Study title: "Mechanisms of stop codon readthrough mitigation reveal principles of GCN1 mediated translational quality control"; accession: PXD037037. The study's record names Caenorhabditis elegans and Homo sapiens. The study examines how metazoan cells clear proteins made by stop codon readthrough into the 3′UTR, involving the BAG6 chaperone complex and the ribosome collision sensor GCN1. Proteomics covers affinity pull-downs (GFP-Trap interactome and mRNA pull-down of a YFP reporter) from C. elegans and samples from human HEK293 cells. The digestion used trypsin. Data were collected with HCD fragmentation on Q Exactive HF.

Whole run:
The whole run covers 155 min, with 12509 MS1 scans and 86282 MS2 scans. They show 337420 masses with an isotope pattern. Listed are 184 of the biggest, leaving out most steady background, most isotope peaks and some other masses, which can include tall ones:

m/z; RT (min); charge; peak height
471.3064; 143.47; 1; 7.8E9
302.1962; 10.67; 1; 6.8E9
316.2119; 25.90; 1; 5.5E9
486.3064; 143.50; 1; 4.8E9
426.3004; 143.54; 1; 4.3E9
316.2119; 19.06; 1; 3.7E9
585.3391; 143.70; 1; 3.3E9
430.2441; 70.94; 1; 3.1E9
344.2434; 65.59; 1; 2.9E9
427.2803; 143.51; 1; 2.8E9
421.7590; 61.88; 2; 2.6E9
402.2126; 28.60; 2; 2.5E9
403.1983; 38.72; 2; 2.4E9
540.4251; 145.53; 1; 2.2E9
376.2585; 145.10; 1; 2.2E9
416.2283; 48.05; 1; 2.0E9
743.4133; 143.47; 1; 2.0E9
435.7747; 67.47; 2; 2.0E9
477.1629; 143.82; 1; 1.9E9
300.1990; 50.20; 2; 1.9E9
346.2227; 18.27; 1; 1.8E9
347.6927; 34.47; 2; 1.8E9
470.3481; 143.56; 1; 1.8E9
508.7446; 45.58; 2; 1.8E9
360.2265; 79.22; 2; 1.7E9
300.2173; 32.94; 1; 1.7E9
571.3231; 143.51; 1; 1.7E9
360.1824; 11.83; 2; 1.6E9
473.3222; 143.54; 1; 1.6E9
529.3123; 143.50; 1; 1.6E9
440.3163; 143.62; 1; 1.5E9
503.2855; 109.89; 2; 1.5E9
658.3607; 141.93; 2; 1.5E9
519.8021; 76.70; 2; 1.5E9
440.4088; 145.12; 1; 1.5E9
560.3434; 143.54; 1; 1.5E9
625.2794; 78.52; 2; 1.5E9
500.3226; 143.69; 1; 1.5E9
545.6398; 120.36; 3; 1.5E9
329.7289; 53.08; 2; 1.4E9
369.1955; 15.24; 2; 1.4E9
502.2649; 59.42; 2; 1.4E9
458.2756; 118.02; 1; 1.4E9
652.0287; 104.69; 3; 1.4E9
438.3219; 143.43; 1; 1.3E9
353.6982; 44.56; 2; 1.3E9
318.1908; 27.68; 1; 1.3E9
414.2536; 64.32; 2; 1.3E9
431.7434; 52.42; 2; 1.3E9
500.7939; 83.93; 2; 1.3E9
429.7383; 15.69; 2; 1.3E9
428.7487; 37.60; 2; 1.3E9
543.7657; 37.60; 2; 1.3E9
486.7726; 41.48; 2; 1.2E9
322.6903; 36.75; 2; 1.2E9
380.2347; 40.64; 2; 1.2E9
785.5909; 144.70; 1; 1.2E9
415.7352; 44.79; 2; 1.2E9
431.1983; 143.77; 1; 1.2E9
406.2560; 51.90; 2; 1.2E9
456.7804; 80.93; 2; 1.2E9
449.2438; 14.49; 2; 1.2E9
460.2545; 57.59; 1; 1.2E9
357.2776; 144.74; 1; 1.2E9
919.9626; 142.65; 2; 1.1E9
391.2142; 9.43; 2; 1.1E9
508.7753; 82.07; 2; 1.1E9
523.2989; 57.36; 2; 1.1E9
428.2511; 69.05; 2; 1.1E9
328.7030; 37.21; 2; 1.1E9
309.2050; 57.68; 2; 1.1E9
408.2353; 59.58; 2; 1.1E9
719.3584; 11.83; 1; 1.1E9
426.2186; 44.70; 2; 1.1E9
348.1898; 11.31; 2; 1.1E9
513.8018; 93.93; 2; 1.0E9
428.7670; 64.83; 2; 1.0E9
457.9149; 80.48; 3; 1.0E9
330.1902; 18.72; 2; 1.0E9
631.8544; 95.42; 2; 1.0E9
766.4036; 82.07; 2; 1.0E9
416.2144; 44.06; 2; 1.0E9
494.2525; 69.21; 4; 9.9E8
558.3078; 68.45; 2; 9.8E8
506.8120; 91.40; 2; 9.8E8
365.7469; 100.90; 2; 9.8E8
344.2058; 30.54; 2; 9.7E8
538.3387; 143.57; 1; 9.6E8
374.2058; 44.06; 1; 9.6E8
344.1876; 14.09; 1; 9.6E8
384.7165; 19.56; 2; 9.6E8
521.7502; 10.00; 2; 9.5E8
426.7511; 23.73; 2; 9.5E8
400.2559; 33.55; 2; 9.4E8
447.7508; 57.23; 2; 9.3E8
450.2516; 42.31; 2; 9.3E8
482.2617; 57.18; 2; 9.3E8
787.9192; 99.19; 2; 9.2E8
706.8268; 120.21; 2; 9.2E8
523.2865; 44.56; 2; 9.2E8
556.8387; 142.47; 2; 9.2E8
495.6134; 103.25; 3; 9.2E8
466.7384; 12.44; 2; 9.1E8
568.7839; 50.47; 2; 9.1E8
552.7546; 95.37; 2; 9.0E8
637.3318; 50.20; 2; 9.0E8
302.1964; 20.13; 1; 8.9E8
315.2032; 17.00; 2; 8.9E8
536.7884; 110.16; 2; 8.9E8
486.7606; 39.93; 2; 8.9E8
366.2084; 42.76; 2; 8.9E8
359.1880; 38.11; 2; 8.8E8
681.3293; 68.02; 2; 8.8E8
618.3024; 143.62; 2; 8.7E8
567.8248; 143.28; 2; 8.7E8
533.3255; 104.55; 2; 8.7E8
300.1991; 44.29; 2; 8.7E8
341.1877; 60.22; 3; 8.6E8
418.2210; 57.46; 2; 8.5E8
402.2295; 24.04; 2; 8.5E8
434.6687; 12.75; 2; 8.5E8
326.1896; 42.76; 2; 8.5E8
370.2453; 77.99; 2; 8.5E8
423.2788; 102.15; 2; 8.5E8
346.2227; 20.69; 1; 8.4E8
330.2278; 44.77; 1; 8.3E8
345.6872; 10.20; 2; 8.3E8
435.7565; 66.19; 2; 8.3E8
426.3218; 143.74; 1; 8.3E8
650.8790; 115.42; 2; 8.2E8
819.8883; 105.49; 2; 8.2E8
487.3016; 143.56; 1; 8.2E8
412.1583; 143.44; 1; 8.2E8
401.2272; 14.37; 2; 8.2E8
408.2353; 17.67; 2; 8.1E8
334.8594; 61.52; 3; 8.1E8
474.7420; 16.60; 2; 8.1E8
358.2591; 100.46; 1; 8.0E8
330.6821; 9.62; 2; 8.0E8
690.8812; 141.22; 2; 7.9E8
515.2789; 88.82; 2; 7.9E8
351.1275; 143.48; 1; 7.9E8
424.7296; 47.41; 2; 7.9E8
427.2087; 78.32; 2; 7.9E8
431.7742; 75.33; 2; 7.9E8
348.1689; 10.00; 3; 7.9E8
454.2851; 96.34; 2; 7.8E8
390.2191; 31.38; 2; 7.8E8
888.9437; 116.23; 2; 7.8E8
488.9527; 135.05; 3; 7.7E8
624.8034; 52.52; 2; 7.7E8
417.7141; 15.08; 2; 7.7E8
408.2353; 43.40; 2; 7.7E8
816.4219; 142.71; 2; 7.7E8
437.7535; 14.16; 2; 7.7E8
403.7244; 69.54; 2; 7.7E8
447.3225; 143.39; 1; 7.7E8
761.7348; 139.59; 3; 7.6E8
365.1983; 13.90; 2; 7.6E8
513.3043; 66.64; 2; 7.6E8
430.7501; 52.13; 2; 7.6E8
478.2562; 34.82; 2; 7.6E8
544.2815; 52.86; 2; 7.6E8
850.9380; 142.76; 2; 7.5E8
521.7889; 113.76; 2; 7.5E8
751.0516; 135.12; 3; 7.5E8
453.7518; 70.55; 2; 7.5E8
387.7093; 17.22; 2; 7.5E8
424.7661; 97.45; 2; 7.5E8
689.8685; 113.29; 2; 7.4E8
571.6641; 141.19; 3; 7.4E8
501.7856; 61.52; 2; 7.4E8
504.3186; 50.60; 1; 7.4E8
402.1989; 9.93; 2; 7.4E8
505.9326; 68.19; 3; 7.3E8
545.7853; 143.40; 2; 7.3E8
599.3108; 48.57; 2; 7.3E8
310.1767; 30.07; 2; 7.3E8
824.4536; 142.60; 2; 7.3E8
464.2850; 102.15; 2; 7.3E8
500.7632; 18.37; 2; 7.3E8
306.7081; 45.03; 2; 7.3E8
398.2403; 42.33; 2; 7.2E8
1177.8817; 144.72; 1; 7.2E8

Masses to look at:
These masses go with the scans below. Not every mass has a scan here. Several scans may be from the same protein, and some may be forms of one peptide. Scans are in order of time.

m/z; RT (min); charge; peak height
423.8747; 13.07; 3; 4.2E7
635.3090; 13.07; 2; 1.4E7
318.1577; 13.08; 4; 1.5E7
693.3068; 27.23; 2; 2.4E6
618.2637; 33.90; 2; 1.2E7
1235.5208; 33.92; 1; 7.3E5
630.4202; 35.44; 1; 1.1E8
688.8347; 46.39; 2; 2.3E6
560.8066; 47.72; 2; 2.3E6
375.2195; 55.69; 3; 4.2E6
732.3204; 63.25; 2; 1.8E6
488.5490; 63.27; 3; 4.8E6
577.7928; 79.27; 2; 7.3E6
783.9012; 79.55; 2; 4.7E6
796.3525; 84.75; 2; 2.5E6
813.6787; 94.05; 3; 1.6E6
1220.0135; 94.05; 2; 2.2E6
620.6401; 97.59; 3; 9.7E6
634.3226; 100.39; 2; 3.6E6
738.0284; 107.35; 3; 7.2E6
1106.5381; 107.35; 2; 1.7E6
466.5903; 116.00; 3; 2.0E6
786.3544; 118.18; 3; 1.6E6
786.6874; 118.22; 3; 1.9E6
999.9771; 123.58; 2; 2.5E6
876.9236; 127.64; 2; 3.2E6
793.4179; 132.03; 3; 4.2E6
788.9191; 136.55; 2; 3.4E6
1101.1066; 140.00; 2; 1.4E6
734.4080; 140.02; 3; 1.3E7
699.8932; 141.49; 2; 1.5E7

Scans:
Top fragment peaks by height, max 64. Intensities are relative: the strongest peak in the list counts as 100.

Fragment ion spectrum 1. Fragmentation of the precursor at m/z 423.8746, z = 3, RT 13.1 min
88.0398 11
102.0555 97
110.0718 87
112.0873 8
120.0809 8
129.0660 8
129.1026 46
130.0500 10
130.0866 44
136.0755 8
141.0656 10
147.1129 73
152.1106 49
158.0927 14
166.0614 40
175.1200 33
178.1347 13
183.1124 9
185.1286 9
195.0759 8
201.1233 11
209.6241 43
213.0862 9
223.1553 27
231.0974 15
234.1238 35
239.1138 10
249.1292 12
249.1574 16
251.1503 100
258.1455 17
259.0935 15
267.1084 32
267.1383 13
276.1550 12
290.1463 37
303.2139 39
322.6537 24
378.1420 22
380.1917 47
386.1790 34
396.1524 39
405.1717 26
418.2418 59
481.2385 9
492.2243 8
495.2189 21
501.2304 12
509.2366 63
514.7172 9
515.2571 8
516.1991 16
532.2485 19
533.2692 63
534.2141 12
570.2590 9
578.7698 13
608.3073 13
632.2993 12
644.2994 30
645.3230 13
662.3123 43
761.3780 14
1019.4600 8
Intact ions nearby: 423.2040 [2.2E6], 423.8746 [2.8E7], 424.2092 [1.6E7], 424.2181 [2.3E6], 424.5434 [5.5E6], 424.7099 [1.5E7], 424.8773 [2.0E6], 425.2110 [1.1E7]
Possible identities: {"LHEEVEDDRK": "very strong, 99%"}
Marked peaks:
88.0398: Imm-D
102.0555: Imm-E
110.0718: Imm-H
112.0873: Imm-R-NH3
129.1026: y(1)-H2O
130.0866: y(1)-NH3
147.1129: y(1)
152.1106: y(2)^2
209.6241: y(3)^2
223.1553: a(2)
231.0974: int EE-CO
239.1138: int HE-CO
251.1503: b(2)
259.0935: int EE
267.1084: int HE
267.1383: y(4)^2
303.2139: y(2)
322.6537: y(5)-H2O^2
378.1420: int HEE-H2O
380.1917: b(3)
386.1790: y(9)^3
396.1524: int HEE
418.2418: y(3)
481.2385: a(4)
495.2189: int HEEV
501.2304: y(8)-H2O^2
509.2366: b(4)
515.2571: y(4)-H2O
533.2692: y(4)
570.2590: y(9)-NH3^2
578.7698: y(9)^2
608.3073: b(5)
644.2994: y(5)-H2O
662.3123: y(5)
761.3780: y(6)
1019.4600: y(8)

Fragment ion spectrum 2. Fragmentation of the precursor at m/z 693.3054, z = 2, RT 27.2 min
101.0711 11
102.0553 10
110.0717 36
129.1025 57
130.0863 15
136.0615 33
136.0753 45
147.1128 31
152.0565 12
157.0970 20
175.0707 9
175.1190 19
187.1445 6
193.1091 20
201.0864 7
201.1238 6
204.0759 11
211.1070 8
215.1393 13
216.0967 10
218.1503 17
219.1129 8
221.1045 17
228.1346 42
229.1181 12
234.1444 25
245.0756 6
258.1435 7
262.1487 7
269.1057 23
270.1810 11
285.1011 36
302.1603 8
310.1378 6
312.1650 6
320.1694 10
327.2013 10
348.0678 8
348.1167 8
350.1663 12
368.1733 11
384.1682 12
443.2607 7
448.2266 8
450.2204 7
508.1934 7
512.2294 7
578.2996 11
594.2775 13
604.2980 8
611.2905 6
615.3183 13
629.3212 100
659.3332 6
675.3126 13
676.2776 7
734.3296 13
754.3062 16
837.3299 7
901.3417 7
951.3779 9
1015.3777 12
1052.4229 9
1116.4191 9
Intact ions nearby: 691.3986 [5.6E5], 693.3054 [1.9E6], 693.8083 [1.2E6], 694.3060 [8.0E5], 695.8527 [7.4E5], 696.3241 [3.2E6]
Possible identities: {"GVLTNM(ox)C(cam)GSSESK": "very strong, 99%"}
Marked peaks:
102.0553: Imm-E
129.1025: a(2)
130.0863: y(1)-NH3
147.1128: y(1)
157.0970: b(2)
234.1444: y(2)
270.1810: b(3)
450.2204: y(4)
508.1934: y(9)^2
594.2775: y(6)
754.3062: y(7)
901.3417: y(8)
951.3779: y(9)-CH4SO
1015.3777: y(9)
1116.4191: y(10)

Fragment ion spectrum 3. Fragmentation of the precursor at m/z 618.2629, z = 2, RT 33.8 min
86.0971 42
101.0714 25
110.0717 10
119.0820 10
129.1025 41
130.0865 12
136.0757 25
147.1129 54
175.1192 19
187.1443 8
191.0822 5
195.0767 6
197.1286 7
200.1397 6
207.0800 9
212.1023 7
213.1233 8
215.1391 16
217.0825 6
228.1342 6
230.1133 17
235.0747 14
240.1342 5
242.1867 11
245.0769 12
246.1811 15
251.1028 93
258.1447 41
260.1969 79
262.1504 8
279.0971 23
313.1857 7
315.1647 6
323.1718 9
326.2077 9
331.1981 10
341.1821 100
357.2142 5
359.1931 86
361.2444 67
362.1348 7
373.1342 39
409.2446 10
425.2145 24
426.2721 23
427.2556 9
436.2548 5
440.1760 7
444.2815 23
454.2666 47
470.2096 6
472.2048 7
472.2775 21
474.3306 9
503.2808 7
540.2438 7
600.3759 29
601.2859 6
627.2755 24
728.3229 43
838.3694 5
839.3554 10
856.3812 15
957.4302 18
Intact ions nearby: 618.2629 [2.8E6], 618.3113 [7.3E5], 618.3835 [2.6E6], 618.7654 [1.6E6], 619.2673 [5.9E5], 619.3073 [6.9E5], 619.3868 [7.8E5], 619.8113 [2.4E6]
Possible identities: {"DYTQTSDYSR": "very strong, 99%"}
Marked peaks:
101.0714: Imm-Q
136.0757: Imm-Y
175.1192: y(1)
251.1028: a(2)
262.1504: y(2)
279.0971: b(2)
362.1348: b(3)-H2O
425.2145: y(3)
470.2096: y(8)-H2O^2
540.2438: y(4)
627.2755: y(5)
728.3229: y(6)
838.3694: y(7)-H2O
839.3554: y(7)-NH3
856.3812: y(7)
957.4302: y(8)

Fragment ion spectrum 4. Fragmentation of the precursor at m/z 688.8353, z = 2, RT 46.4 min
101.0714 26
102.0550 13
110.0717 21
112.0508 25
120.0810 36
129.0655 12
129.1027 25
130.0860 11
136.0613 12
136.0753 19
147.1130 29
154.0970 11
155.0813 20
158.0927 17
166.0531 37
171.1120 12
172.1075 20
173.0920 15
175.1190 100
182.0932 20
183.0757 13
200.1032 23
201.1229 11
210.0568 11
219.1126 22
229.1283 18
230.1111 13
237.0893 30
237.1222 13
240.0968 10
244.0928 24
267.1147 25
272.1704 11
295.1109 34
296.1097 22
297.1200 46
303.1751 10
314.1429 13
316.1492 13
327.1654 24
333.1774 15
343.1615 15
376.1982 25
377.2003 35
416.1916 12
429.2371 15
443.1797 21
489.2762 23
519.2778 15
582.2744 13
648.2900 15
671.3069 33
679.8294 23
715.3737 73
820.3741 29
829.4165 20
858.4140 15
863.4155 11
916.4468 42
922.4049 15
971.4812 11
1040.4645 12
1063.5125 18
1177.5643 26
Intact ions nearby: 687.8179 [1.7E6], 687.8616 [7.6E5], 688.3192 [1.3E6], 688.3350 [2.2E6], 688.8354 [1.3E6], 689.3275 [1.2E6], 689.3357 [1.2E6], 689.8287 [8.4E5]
Possible identities: {"QANFSNPESVQR": "very strong, 99%"}
Marked peaks:
101.0714: a(1)
102.0550: Imm-E
120.0810: Imm-F
158.0927: y(1)-NH3
172.1075: a(2)
175.1190: y(1)
182.0932: b(2)-H2O
183.0757: b(2)-NH3
200.1032: b(2)
297.1200: b(3)-NH3
303.1751: y(2)
314.1429: b(3)
316.1492: int ESV
489.2762: y(4)
679.8294: prec-H2O^2
715.3737: y(6)
829.4165: y(7)
916.4468: y(8)
1063.5125: y(9)
1177.5643: y(10)

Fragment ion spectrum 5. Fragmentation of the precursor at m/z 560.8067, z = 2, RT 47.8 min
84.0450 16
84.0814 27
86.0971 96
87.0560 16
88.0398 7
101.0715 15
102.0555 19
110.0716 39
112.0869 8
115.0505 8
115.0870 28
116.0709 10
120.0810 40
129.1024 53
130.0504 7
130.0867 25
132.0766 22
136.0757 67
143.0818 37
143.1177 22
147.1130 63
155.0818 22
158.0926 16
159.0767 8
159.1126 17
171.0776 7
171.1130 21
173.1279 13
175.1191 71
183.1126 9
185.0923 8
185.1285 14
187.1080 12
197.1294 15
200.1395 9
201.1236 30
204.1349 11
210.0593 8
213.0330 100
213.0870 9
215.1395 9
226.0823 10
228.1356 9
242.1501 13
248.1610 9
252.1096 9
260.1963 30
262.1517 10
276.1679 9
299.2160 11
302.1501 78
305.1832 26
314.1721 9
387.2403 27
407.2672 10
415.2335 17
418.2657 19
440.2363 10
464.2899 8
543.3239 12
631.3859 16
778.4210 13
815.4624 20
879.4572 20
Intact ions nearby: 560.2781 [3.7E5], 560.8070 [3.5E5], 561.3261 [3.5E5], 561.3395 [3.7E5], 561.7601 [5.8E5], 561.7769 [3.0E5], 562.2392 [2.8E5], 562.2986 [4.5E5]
Possible identities: {"AAVTM(ox)NVIGTK": "very strong, 99%"}
Marked peaks:
84.0814: Imm-K-NH3
86.0971: Imm-L/I
87.0560: Imm-N
115.0870: a(2)
129.1024: y(1)-H2O
130.0867: y(1)-NH3
143.0818: b(2)
147.1130: y(1)
242.1501: b(3)
248.1610: y(2)
305.1832: y(3)
418.2657: y(4)
440.2363: y(8)^2
631.3859: y(6)
778.4210: y(7)
815.4624: y(8)-CH4SO
879.4572: y(8)

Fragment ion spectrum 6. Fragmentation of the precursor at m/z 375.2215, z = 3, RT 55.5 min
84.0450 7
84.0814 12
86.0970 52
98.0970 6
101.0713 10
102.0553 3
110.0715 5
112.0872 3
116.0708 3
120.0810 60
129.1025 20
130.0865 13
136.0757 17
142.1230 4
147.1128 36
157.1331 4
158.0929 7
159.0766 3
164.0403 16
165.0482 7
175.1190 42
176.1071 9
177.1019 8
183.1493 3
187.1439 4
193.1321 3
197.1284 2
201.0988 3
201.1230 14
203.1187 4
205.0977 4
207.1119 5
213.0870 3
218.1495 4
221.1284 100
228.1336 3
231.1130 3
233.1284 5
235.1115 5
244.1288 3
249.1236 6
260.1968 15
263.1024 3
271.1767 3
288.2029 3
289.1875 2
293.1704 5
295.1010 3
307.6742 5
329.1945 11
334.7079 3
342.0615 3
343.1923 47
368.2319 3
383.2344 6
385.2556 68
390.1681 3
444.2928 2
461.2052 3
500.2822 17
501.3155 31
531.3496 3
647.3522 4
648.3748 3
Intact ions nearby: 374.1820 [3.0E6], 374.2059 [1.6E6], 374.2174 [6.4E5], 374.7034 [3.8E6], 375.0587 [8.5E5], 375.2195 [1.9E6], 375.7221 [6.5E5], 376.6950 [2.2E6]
Possible identities: {"LTGSPHLSLAK": "very strong, 99%"}
Marked peaks:
84.0814: Imm-K-NH3
86.0970: Imm-L/I
110.0715: Imm-H
129.1025: y(1)-H2O
130.0865: y(1)-NH3
147.1128: y(1)
187.1439: a(2)
197.1284: b(2)-H2O
201.1230: y(2)-NH3
218.1495: y(2)
334.7079: y(6)^2
383.2344: y(7)^2
531.3496: y(5)

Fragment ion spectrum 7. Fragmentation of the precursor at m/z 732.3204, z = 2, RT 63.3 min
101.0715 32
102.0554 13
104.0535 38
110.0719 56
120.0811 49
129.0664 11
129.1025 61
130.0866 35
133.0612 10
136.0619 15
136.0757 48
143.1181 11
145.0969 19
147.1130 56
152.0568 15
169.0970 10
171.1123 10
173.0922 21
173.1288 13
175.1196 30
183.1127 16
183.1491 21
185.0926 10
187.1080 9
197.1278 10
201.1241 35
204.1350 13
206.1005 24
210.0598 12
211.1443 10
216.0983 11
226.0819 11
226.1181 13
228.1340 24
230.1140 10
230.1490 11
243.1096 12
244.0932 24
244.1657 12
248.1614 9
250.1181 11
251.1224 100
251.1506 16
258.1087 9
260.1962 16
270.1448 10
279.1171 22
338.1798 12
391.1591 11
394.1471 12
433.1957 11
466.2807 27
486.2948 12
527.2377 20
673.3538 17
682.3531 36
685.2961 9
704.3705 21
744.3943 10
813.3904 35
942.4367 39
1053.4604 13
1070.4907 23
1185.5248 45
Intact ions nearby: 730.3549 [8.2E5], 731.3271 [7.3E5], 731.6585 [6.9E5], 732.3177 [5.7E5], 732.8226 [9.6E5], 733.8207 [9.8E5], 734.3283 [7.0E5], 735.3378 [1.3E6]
Possible identities: {"MFDQEMSEYRK": "very strong, 99%"}
Marked peaks:
101.0715: Imm-Q
102.0554: Imm-E
104.0535: Imm-M
120.0811: Imm-F
129.1025: y(1)-H2O
130.0866: y(1)-NH3
136.0757: Imm-Y
147.1130: y(1)
216.0983: int DQ-CO
230.1140: int QE-CO
244.0932: int DQ
251.1224: a(2)
258.1087: int QE
279.1171: b(2)
391.1591: int FDQ
394.1471: b(3)
466.2807: y(3)
527.2377: y(8)-NH3^2
682.3531: y(5)
813.3904: y(6)
942.4367: y(7)
1053.4604: y(8)-NH3
1070.4907: y(8)
1185.5248: y(9)

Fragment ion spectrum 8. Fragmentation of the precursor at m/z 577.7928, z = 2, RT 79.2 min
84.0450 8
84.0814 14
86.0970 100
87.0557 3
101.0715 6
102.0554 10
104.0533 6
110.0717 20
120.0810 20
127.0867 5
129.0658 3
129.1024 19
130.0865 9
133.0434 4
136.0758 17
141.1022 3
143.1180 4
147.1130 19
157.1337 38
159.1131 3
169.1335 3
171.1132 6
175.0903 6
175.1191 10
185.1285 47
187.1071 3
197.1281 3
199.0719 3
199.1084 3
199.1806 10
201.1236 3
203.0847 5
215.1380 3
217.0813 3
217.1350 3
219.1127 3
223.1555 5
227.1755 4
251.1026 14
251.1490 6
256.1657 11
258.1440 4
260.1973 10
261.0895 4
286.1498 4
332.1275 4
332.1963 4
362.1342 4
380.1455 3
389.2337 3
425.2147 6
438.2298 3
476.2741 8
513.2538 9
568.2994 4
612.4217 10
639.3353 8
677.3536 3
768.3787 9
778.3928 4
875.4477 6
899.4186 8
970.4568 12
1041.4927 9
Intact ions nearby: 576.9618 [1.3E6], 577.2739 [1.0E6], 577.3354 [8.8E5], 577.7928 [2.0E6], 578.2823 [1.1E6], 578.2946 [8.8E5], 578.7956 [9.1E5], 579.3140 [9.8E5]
Possible identities: {"IAAMEYSELK": "very strong, 99%"}
Marked peaks:
84.0450: Imm-E-H2O
84.0814: Imm-K-NH3
86.0970: Imm-L/I
102.0554: Imm-E
104.0533: Imm-M
129.1024: y(1)-H2O
130.0865: y(1)-NH3
136.0758: Imm-Y
147.1130: y(1)
157.1337: a(2)
175.0903: int AM-CO
185.1285: b(2)
199.0719: int SE-H2O
203.0847: int AM
217.0813: int SE
251.1026: int YS
256.1657: b(3)
260.1973: y(2)
261.0895: int ME
332.1275: int AME
362.1342: int EYS-H2O
380.1455: int EYS
476.2741: y(4)
639.3353: y(5)
768.3787: y(6)
899.4186: y(7)
970.4568: y(8)
1041.4927: y(9)

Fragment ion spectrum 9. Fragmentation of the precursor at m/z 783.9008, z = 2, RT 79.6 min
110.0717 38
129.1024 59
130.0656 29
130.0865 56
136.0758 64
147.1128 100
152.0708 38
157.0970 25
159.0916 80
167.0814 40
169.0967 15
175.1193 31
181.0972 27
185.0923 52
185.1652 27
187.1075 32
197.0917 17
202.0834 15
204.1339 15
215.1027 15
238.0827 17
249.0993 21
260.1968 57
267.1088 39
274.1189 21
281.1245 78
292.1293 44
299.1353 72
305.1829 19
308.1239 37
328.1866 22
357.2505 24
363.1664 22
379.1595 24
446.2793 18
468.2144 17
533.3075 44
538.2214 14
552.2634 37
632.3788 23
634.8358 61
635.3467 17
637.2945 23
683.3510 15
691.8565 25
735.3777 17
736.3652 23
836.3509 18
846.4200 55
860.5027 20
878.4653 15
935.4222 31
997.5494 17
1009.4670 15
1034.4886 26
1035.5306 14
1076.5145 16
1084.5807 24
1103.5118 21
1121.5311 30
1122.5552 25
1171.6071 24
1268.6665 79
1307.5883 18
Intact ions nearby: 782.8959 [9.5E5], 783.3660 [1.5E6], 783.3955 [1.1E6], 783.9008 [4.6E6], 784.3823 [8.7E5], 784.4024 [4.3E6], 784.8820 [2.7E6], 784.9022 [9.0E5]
Possible identities: {"PSNPSSHEVVSWIK": "very strong, 99%"}
Marked peaks:
110.0717: Imm-H
129.1024: y(1)-H2O
130.0865: y(1)-NH3
147.1128: y(1)
157.0970: a(2)
159.0916: Imm-W
167.0814: b(2)-H2O
169.0967: int VS-H2O
185.0923: b(2)
187.1075: int VS
202.0834: int SN
249.0993: int HE-H2O
260.1968: y(2)
267.1088: int HE
274.1189: int SW
281.1245: b(3)-H2O
299.1353: b(3)
328.1866: int EVV
379.1595: b(4)-NH3
446.2793: y(3)
468.2144: b(9)^2
533.3075: y(4)
552.2634: b(11)-H2O^2
632.3788: y(5)
634.8358: y(11)^2
637.2945: int PSSHEV
683.3510: y(12)-NH3^2
691.8565: y(12)^2
735.3777: y(13)^2
836.3509: b(8)
935.4222: b(9)
997.5494: y(8)
1034.4886: b(10)
1084.5807: y(9)
1103.5118: b(11)-H2O
1121.5311: b(11)
1171.6071: y(10)
1268.6665: y(11)
1307.5883: b(12)

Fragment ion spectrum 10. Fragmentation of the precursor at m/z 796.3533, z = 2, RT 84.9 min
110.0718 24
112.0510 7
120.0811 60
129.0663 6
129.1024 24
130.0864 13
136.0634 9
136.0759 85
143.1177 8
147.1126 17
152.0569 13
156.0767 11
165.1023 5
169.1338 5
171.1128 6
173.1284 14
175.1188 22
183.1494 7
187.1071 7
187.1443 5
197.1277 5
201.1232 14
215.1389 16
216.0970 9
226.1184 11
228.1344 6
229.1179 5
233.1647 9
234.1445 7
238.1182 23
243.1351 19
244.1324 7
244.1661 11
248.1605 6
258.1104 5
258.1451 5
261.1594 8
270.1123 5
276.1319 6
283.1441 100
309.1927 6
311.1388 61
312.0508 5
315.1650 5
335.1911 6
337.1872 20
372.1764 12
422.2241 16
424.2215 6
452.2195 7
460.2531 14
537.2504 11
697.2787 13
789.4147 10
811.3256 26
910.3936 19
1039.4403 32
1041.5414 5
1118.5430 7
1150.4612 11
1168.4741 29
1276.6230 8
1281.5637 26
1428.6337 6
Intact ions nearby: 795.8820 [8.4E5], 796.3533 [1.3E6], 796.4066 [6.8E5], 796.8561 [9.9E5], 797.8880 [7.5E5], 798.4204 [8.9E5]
Possible identities: {"YFLEEVNC(cam)DSSTK": "very strong, 99%"}
Marked peaks:
120.0811: Imm-F
129.1024: y(1)-H2O
130.0864: y(1)-NH3
136.0759: Imm-Y
147.1126: y(1)
201.1232: int EV-CO
215.1389: int LE-CO
229.1179: int EV
233.1647: int FL-CO
243.1351: int LE
248.1605: y(2)
261.1594: int FL
283.1441: a(2)
311.1388: b(2)
335.1911: y(3)
372.1764: int LEE
422.2241: y(4)
424.2215: b(3)
537.2504: y(5)
697.2787: y(6)
811.3256: y(7)
910.3936: y(8)
1039.4403: y(9)
1150.4612: y(10)-H2O
1168.4741: y(10)
1281.5637: y(11)
1428.6337: y(12)

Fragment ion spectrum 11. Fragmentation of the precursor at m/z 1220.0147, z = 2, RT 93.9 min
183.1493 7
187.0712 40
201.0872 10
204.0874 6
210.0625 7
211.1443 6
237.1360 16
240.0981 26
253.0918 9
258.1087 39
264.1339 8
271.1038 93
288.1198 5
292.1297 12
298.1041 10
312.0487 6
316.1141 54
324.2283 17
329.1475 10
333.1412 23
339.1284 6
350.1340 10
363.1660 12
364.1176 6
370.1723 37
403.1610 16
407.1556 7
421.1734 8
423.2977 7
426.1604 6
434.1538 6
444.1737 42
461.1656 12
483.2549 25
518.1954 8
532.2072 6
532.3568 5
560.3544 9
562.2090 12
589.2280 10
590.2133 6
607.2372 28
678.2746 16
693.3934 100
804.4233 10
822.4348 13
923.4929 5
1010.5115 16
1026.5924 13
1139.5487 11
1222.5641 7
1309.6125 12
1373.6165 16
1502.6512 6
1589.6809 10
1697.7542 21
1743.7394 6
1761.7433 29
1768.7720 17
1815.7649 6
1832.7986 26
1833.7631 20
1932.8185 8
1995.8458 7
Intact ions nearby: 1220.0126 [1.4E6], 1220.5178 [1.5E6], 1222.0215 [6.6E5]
Possible identities: {"DAEQYAGDSESM(ox)ESTEPIIVHD": "very strong, 99%"}
Marked peaks:
183.1493: int PI-CO
187.0712: b(2)
201.0872: int AE
211.1443: int PI
237.1360: int VH
240.0981: int EQ-H2O
253.0918: y(2)-H2O
258.1087: int EQ
264.1339: int QY-CO
271.1038: y(2)
288.1198: a(3)
292.1297: int QY
298.1041: b(3)-H2O
316.1141: b(3)
324.2283: int PII
329.1475: int AEQ
363.1660: int QYA
364.1176: int ESM(ox)
370.1723: y(3)
403.1610: int EQY-H2O
407.1556: int YAGD
421.1734: int EQY
423.2977: int PIIV
426.1604: b(4)-H2O
444.1737: b(4)
483.2549: y(4)
560.3544: int PIIVH
589.2280: b(5)-H2O
590.2133: b(5)-NH3
607.2372: b(5)
678.2746: b(6)
693.3934: y(6)
804.4233: y(7)-H2O
822.4348: y(7)
923.4929: y(8)
1010.5115: y(9)
1139.5487: y(10)
1373.6165: y(12)
1502.6512: y(13)
1589.6809: y(14)
1697.7542: y(16)-CH4SO
1743.7394: y(16)-H2O
1761.7433: y(16)
1832.7986: y(17)
1995.8458: y(18)

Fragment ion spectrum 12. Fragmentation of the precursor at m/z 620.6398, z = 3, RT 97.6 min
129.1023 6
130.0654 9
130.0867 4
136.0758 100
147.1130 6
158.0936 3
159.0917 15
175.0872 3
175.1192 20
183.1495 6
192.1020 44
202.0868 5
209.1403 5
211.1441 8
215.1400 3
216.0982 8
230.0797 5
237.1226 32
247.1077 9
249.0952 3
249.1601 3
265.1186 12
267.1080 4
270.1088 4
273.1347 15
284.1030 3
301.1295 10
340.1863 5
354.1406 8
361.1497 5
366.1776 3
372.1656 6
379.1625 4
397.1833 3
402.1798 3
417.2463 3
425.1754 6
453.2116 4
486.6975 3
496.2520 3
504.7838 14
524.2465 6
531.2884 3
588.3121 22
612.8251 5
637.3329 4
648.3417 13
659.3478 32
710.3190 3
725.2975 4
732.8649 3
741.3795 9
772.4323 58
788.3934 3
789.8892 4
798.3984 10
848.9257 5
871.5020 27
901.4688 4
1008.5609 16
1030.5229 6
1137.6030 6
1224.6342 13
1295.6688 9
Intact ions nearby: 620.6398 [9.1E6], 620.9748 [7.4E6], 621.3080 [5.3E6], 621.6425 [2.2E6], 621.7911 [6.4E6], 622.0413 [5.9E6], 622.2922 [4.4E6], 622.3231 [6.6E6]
Possible identities: {"YTNWASEHVLAGNLER": "very strong, 99%"}
Marked peaks:
136.0758: Imm-Y
158.0936: y(1)-NH3
159.0917: Imm-W
175.1192: y(1)
216.0982: int TN
237.1226: a(2)
247.1077: b(2)-H2O
265.1186: b(2)
267.1080: int EH
273.1347: int NW-CO
301.1295: int NW
354.1406: int SEH
361.1497: b(3)-H2O
366.1776: int EHV
372.1656: int NWA
379.1625: b(3)
402.1798: int TNW
417.2463: y(3)
425.1754: int ASEH
453.2116: int SEHV
486.6975: b(8)-NH3^2
504.7838: y(9)^2
531.2884: y(4)
588.3121: y(5)
612.8251: y(11)^2
648.3417: y(12)^2
659.3478: y(6)
732.8649: y(13)-NH3^2
741.3795: y(13)^2
772.4323: y(7)
789.8892: y(14)-NH3^2
798.3984: y(14)^2
848.9257: y(15)^2
871.5020: y(8)
1008.5609: y(9)
1137.6030: y(10)
1224.6342: y(11)
1295.6688: y(12)

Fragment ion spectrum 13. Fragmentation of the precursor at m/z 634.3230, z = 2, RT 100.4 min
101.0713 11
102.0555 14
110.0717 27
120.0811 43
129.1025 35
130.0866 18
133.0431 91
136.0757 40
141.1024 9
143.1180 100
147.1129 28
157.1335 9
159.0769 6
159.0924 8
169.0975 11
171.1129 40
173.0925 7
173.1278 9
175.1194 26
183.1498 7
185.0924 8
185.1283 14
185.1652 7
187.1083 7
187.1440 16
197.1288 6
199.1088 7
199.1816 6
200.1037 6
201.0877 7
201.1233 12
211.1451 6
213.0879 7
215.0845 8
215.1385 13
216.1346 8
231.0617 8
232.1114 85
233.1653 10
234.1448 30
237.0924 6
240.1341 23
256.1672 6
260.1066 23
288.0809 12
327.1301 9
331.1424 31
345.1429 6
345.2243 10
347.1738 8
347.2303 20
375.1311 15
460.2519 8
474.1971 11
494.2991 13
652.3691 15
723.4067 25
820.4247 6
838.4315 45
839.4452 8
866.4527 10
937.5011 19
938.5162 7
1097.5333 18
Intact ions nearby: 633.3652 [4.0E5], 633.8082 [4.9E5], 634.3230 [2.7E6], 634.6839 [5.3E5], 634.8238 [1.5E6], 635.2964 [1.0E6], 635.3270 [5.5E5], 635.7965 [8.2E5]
Possible identities: {"AVC(cam)VDAGTFLSK": "very strong, 99%"}
Marked peaks:
120.0811: Imm-F
129.1025: y(1)-H2O
130.0866: y(1)-NH3
133.0431: Imm-C(cam)
143.1180: a(2)
147.1129: y(1)
159.0769: int GT
171.1129: b(2)
173.1278: int LS-CO
201.1233: int LS
216.1346: y(2)-H2O
232.1114: int VC(cam)-CO
234.1448: y(2)
260.1066: int VC(cam)
331.1424: b(3)
345.1429: int DAGT
347.2303: y(3)
375.1311: int C(cam)VD
460.2519: y(9)-H2O^2
494.2991: y(4)
652.3691: y(6)
723.4067: y(7)
820.4247: y(8)-H2O
838.4315: y(8)
937.5011: y(9)
1097.5333: y(10)

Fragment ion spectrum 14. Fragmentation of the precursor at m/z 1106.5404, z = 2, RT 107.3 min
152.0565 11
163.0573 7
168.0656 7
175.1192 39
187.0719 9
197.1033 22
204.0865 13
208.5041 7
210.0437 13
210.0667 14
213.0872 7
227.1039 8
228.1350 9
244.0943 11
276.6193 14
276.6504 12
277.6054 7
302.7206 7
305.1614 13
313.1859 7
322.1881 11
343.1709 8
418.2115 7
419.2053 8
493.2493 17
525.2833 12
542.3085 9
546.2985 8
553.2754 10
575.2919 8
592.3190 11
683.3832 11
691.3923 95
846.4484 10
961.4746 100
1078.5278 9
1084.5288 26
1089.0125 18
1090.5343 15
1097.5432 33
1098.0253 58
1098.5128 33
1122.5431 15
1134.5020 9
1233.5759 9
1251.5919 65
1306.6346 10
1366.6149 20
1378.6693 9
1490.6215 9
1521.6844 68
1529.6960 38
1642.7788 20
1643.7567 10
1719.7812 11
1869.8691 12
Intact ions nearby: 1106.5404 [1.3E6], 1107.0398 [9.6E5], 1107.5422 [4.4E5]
Possible identities: {"GRENIIYDETNTDVVGNFR": "very strong, 99%"}
Marked peaks:
175.1192: y(1)
197.1033: b(2)-NH3
228.1350: int NI
244.0943: int EN
305.1614: y(2)-NH3
322.1881: y(2)
343.1709: b(3)
418.2115: int VGNF
419.2053: y(3)-NH3
493.2493: y(4)
553.2754: b(5)-NH3
575.2919: y(5)-NH3
592.3190: y(5)
683.3832: b(6)
691.3923: y(6)
846.4484: b(7)
961.4746: b(8)
1090.5343: b(9)
1097.5432: prec-H2O^2
1098.0253: prec-NH3^2
1122.5431: y(10)
1233.5759: y(11)-H2O
1251.5919: y(11)
1366.6149: y(12)
1521.6844: b(13)
1529.6960: y(13)
1642.7788: y(14)
1869.8691: y(16)

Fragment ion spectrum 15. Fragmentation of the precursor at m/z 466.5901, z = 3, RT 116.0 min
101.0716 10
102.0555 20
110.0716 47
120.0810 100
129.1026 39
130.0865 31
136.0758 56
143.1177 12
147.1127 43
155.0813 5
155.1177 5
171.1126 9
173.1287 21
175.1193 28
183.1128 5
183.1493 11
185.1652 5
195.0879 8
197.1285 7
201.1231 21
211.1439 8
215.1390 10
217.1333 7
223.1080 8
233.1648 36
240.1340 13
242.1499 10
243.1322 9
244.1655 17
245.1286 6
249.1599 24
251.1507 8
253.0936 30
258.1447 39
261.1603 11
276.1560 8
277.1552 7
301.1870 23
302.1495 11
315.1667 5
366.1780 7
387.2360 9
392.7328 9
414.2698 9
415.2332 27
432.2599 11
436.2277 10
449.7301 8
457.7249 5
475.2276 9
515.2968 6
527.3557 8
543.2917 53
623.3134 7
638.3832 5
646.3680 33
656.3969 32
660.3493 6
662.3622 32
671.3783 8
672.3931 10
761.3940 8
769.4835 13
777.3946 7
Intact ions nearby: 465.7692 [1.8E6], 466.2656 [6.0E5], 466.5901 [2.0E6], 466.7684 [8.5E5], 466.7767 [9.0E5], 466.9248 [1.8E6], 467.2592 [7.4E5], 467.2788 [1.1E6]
Possible identities: {"LSGLLH(ox)DPLFNR": "very weak, 35%", "LSGLLHDP(ox)LFNR": "very weak, 35%", "something else": "very weak, 30%"}
Marked peaks (best match):
110.0716: Imm-H
120.0810: Imm-F
173.1287: a(2)
175.1193: y(1)
183.1128: b(2)-H2O
201.1231: b(2)
240.1340: b(3)-H2O
258.1447: b(3)
436.2277: y(3)
457.7249: y(7)^2
646.3680: y(5)
761.3940: y(6)

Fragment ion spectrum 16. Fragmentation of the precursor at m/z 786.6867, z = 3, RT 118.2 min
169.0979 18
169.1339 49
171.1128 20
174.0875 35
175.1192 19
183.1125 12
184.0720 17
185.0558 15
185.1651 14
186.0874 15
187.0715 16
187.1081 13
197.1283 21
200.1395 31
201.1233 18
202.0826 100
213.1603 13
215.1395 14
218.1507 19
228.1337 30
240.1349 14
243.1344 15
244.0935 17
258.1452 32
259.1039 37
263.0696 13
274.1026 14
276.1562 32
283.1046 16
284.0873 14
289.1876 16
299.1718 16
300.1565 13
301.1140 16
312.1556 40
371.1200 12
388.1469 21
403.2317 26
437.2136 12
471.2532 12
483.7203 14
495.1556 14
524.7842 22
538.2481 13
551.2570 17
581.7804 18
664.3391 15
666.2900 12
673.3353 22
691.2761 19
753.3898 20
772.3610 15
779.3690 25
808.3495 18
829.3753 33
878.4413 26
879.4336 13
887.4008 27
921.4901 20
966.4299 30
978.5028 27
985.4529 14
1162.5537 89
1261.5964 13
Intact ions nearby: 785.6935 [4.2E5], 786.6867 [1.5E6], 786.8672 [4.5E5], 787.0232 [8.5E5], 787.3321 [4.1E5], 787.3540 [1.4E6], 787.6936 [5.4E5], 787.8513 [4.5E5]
Possible identities: {"NSGEPVDM(ox)SYVPVHGAYFDEK picked at isotope +1": "strong, 95%"}
Marked peaks:
169.1339: int PV-CO
174.0875: a(2)
184.0720: b(2)-H2O
185.0558: b(2)-NH3
187.0715: int GE
197.1283: int PV
202.0826: b(2)
258.1452: y(2)-H2O
259.1039: b(3)
263.0696: int DM(ox)
274.1026: int SGE
276.1562: y(2)
312.1556: int PVD
371.1200: b(4)-NH3
388.1469: b(4)
483.7203: y(8)^2
538.2481: y(4)
581.7804: y(10)^2
772.3610: y(6)
829.3753: y(7)
887.4008: y(15)^2
966.4299: y(8)
985.4529: y(17)^2
1162.5537: y(10)

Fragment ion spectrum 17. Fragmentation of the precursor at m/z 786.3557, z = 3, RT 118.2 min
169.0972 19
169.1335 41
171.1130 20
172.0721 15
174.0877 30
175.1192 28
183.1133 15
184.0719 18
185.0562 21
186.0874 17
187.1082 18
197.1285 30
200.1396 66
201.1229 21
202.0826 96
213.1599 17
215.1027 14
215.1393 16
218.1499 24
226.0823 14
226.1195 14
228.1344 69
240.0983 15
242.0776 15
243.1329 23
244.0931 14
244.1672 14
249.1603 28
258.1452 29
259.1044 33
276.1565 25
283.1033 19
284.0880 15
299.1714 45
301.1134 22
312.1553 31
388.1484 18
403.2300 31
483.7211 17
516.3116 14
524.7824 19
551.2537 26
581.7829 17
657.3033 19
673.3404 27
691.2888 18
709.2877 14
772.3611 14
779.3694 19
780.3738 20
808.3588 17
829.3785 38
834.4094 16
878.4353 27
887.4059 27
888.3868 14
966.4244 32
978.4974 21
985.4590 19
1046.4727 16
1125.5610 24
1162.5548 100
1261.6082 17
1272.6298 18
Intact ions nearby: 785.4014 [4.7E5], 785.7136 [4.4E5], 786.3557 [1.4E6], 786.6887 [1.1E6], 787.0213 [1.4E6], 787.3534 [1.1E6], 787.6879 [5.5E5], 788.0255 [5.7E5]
Possible identities: {"NSGEPVDM(ox)SYVPVHGAYFDEK": "very strong, 99%"}
Marked peaks:
174.0877: a(2)
184.0719: b(2)-H2O
185.0562: b(2)-NH3
202.0826: b(2)
242.0776: b(3)-NH3
258.1452: y(2)-H2O
259.1044: b(3)
276.1565: y(2)
312.1553: int PVD
388.1484: b(4)
483.7211: y(8)^2
581.7829: y(10)^2
709.2877: int PVDM(ox)SY
772.3611: y(6)
829.3785: y(7)
887.4059: y(15)^2
966.4244: y(8)
985.4590: y(17)^2
1162.5548: y(10)

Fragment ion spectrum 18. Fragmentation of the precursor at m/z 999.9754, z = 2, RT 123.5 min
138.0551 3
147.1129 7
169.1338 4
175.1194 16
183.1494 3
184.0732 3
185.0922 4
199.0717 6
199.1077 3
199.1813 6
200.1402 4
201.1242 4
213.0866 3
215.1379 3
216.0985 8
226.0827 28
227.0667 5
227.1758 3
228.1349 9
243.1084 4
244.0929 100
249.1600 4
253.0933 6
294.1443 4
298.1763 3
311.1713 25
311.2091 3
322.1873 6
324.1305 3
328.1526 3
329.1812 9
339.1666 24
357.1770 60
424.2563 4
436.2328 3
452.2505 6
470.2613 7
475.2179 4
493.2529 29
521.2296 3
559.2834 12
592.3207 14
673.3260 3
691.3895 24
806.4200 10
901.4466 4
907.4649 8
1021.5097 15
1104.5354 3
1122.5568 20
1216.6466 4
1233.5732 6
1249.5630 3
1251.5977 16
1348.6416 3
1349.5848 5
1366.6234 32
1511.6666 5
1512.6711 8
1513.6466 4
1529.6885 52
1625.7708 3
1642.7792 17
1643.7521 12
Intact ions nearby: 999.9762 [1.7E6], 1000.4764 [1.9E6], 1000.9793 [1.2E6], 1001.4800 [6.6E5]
Relative to scan 14, this peptide measures about 213.13 Da lighter. Recurring here: scan 14's y(4), y(5), y(6), y(10), y(11), y(12), y(13) and y(14). Shifted by that mass: that scan's b(6) to 470.2613 (b(4) here).
Possible identities: {"ENIIYDETNTDVVGNFR": "very strong, 99%"}
Marked peaks:
175.1194: y(1)
199.1813: int II-CO
200.1402: int NI-CO
216.0985: a(2)
226.0827: b(2)-H2O
227.0667: b(2)-NH3
227.1758: int II
228.1349: int NI
244.0929: b(2)
322.1873: y(2)
329.1812: a(3)
339.1666: b(3)-H2O
357.1770: b(3)
436.2328: y(3)
452.2505: b(4)-H2O
470.2613: b(4)
493.2529: y(4)
592.3207: y(5)
691.3895: y(6)
806.4200: y(7)
907.4649: y(8)
1021.5097: y(9)
1104.5354: y(10)-H2O
1122.5568: y(10)
1251.5977: y(11)
1366.6234: y(12)
1511.6666: y(13)-H2O
1512.6711: y(13)-NH3
1529.6885: y(13)
1642.7792: y(14)

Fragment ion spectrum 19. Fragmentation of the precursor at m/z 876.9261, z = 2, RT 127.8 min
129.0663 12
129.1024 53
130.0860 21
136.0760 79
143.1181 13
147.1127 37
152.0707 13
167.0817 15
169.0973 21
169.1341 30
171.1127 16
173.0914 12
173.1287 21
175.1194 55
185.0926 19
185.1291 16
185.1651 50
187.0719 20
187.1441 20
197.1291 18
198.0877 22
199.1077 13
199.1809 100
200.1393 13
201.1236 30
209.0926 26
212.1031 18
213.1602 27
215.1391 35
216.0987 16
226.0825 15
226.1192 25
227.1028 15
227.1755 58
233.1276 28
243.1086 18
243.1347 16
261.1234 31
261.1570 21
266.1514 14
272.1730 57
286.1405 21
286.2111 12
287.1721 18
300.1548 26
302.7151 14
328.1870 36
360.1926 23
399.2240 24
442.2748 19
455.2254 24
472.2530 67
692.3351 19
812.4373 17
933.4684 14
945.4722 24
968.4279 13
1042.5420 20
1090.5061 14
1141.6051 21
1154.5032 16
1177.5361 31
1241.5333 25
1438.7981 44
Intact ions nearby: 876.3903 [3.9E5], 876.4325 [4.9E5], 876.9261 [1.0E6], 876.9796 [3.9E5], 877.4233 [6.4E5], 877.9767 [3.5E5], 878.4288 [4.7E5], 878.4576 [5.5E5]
Possible identities: {"LVDALSWM(ox)DDETLTK": "strong, 90%"}
Marked peaks:
129.1024: y(1)-H2O
130.0860: y(1)-NH3
147.1127: y(1)
185.1651: a(2)
213.1602: b(2)
328.1870: b(3)
399.2240: b(4)
968.4279: y(8)
1090.5061: y(9)-CH4SO
1154.5032: y(9)
1177.5361: y(10)-CH4SO
1241.5333: y(10)

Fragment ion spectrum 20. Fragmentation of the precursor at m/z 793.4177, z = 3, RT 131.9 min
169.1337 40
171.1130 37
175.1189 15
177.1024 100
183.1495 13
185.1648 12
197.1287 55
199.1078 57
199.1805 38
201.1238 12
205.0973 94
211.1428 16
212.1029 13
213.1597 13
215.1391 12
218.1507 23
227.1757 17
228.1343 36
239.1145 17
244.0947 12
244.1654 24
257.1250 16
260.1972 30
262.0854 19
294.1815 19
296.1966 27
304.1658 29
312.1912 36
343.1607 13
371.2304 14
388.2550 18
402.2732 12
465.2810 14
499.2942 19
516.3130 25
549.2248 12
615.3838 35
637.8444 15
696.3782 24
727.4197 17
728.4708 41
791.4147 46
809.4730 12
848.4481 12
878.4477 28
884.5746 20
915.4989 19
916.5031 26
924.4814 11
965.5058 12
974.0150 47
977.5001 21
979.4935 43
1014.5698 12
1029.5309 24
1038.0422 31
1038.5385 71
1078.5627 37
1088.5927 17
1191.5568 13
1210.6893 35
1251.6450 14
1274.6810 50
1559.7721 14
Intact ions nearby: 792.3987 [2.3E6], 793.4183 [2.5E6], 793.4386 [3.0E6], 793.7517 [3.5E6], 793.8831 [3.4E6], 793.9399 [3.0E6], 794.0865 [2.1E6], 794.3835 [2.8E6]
Possible identities: {"GFVQDTFRPTETDGVLVQQLK": "strong, 90%"}
Marked peaks:
177.1024: a(2)
205.0973: b(2)
260.1972: y(2)
304.1658: b(3)
343.1607: int VQD
371.2304: y(3)-NH3
388.2550: y(3)
516.3130: y(4)
615.3838: y(5)
728.4708: y(6)
916.5031: y(16)^2
965.5058: y(17)-NH3^2
974.0150: y(17)^2
1029.5309: y(18)-NH3^2
1038.0422: y(18)^2
1038.5385: y(18)^2 13C
1078.5627: y(19)-H2O^2

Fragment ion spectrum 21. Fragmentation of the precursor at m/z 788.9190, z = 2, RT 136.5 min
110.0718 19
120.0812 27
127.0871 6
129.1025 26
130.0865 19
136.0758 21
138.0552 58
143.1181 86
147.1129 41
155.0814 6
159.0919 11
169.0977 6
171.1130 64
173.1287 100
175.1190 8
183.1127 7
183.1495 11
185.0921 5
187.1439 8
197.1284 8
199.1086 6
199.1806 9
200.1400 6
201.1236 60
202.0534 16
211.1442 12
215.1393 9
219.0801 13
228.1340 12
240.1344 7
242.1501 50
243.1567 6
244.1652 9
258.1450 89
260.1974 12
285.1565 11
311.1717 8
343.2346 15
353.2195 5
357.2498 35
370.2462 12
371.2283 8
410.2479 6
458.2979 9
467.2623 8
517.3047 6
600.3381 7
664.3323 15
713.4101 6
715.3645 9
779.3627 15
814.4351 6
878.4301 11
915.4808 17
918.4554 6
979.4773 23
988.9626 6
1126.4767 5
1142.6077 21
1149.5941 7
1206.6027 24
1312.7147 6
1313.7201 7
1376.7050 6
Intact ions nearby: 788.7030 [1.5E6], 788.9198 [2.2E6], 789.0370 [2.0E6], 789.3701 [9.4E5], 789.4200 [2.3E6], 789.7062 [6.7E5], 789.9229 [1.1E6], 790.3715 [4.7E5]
Possible identities: {"TVGIGGITVDM(ox)EQIK": "very strong, 99%"}
Marked peaks:
129.1025: y(1)-H2O
130.0865: y(1)-NH3
147.1129: y(1)
173.1287: a(2)
183.1127: b(2)-H2O
201.1236: b(2)
228.1340: int GIG
240.1344: b(3)-H2O
258.1450: b(3)
260.1974: y(2)
285.1565: int GIGG
343.2346: a(4)
353.2195: b(4)-H2O
370.2462: y(3)-H2O
371.2283: b(4)
467.2623: b(6)-H2O
600.3381: y(5)-CH4SO
664.3323: y(5)
715.3645: y(6)-CH4SO
779.3627: y(6)
814.4351: y(7)-CH4SO
878.4301: y(7)
915.4808: y(8)-CH4SO
979.4773: y(8)
1142.6077: y(11)-CH4SO
1149.5941: y(10)
1206.6027: y(11)
1312.7147: y(13)-CH4SO
1313.7201: y(13)-CH4SO 13C
1376.7050: y(13)

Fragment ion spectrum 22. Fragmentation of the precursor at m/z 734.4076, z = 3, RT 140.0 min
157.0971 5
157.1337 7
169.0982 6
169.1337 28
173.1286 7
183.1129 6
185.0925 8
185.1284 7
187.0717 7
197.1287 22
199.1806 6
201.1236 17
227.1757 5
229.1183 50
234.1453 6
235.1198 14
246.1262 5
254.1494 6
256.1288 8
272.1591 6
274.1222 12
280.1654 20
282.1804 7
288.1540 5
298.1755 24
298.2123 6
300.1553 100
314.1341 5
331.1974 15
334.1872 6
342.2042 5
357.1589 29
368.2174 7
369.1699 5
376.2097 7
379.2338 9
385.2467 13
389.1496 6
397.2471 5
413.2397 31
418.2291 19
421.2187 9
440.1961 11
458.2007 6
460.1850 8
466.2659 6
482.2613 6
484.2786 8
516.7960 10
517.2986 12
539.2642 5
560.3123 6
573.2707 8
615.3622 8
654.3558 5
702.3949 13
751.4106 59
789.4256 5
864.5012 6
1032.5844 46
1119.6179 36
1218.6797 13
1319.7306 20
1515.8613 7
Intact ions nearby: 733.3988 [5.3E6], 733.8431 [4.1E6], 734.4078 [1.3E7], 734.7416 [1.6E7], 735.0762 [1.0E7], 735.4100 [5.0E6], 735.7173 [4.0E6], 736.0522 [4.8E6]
Possible identities: {"IDALLC(cam)PVTVSPALPHVSPSK": "very strong, 99%"}
Marked peaks:
157.0971: y(3)-H2O^2
157.1337: int AL-CO
169.0982: int PA
169.1337: int PV-CO
185.0925: int SP
185.1284: int AL
187.0717: int DA
197.1287: int PV
199.1806: int LL-CO
201.1236: a(2)
227.1757: int LL
229.1183: b(2)
234.1453: y(2)
235.1198: int PH
246.1262: int LC(cam)-CO
256.1288: int SPA
272.1591: a(3)
274.1222: int LC(cam)
280.1654: int PVT-H2O
282.1804: int PAL
288.1540: int TVS
298.1755: int PVT
298.2123: int ALL
300.1553: b(3)
331.1974: y(3)
334.1872: int PHV
357.1589: int C(cam)PV
376.2097: y(7)^2
379.2338: int PALP
385.2467: a(4)
397.2471: int PVTV
413.2397: b(4)
418.2291: y(4)
421.2187: int PHVS
484.2786: int PVTVS
516.7960: y(10)^2
517.2986: y(5)
560.3123: y(11)^2
615.3622: int PALPHV
654.3558: y(6)
751.4106: y(7)
864.5012: y(8)
1032.5844: y(10)
1119.6179: y(11)
1218.6797: y(12)
1319.7306: y(13)
1515.8613: y(15)

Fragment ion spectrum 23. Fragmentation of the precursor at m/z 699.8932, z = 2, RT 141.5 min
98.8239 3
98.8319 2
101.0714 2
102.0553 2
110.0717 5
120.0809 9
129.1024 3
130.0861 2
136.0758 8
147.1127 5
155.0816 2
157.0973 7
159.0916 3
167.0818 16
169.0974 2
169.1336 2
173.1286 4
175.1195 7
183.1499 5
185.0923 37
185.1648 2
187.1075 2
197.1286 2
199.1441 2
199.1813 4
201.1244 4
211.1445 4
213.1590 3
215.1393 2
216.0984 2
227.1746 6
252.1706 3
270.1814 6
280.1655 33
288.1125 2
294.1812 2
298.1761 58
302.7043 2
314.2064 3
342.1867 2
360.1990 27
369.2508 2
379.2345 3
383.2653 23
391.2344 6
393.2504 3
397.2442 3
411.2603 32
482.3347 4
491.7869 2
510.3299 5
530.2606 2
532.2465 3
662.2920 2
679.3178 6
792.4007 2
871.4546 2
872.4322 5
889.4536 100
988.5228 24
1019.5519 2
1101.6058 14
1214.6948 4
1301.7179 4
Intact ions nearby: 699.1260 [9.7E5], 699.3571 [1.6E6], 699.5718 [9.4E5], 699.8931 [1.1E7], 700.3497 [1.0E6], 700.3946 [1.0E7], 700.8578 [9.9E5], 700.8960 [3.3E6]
Possible identities: {"PSIIVPIFGDQGR": "very strong, 99%"}
Marked peaks:
101.0714: Imm-Q
120.0809: Imm-F
157.0973: a(2)
167.0818: b(2)-H2O
169.1336: int VP-CO
173.1286: int SI-CO
175.1195: y(1)
183.1499: int PI-CO
185.0923: b(2)
185.1648: int IV-CO
197.1286: int VP
199.1813: int II-CO
201.1244: int SI
211.1445: int PI
213.1590: int IV
227.1746: int II
270.1814: a(3)
280.1655: b(3)-H2O
298.1761: b(3)
314.2064: int SII
342.1867: y(3)-H2O
360.1990: y(3)
383.2653: a(4)
393.2504: b(4)-H2O
411.2603: b(4)
482.3347: a(5)
510.3299: b(5)
530.2606: int PIFGD
532.2465: y(5)
662.2920: y(6)-NH3
679.3178: y(6)
792.4007: y(7)
872.4322: y(8)-NH3
889.4536: y(8)
988.5228: y(9)
1101.6058: y(10)
1214.6948: y(11)
1301.7179: y(12)

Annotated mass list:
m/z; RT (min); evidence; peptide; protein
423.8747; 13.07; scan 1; LHEEVEDDRK; dkc-1
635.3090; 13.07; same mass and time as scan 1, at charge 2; LHEEVEDDRK; dkc-1
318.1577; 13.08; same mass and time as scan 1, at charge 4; LHEEVEDDRK; dkc-1
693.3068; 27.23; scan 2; GVLTNM(ox)C(cam)GSSESK; fard-1
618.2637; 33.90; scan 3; DYTQTSDYSR; fard-1
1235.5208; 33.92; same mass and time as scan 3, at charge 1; DYTQTSDYSR; fard-1
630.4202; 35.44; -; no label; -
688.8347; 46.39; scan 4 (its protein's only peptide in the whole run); QANFSNPESVQR; sec-3 (rests on one peptide)
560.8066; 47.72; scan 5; AAVTM(ox)NVIGTK; fard-1
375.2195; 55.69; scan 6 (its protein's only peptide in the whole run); LTGSPHLSLAK; dnj-25 (rests on one peptide)
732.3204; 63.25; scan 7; MFDQEMSEYRK; ugt-31
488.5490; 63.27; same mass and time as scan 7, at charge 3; MFDQEMSEYRK; ugt-31
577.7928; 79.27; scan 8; IAAMEYSELK; faah-2
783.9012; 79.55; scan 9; PSNPSSHEVVSWIK; dkc-1
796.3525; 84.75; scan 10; YFLEEVNC(cam)DSSTK; vms-1
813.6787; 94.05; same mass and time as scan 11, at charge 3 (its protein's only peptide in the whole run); DAEQYAGDSESM(ox)ESTEPIIVHD; ctns-1 (rests on one peptide)
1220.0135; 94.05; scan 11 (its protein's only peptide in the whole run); DAEQYAGDSESM(ox)ESTEPIIVHD; ctns-1 (rests on one peptide)
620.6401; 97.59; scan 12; YTNWASEHVLAGNLER; ugt-31
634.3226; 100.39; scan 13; AVC(cam)VDAGTFLSK; faah-2
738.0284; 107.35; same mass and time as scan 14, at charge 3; GRENIIYDETNTDVVGNFR; ttr-50
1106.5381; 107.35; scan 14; GRENIIYDETNTDVVGNFR; ttr-50
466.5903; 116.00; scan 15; LSGLLH(ox)DPLFNR (only a guess); fard-1, if the peptide is right
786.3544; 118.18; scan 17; NSGEPVDM(ox)SYVPVHGAYFDEK; ugt-31
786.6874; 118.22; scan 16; NSGEPVDM(ox)SYVPVHGAYFDEK picked at isotope +1; ugt-31
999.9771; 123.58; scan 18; ENIIYDETNTDVVGNFR; ttr-50
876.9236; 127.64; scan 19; LVDALSWM(ox)DDETLTK; fard-1
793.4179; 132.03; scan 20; GFVQDTFRPTETDGVLVQQLK; faah-2
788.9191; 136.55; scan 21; TVGIGGITVDM(ox)EQIK; ugt-31
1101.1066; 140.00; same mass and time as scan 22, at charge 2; IDALLC(cam)PVTVSPALPHVSPSK; faah-2
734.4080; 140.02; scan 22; IDALLC(cam)PVTVSPALPHVSPSK; faah-2
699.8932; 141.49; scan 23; PSIIVPIFGDQGR; ugt-31

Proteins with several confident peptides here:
- Scans 1 and 9: 2 peptides of Putative H/ACA ribonucleoprotein complex subunit 4 (dkc-1, O17919). These scans cover residues 85-98 and 147-156 of its 445 residues.
- Scans 2, 3, 5 and 19: 4 peptides of Fatty acyl-CoA reductase (fard-1, Q9TZL9). These scans cover residues 124-134, 178-192, 261-273 and 522-531 of its 536 residues. Scan 15 may belong here too.
- Scans 7, 12, 16, 17, 21 and 23: 5 peptides of glucuronosyltransferase (ugt-31, Q86S61). These scans cover residues 177-197, 204-230, 267-281 and 389-401 of its 521 residues.
- Scans 8, 13, 20 and 22: 4 peptides of fatty acid amide hydrolase (faah-2, Q17447). These scans cover residues 64-73, 153-173, 377-388 and 464-484 of its 571 residues.
- Scans 14 and 18: 2 peptides of Transthyretin-like family protein (ttr-50, G5EE48). These scans cover residues 79-97 of its 213 residues.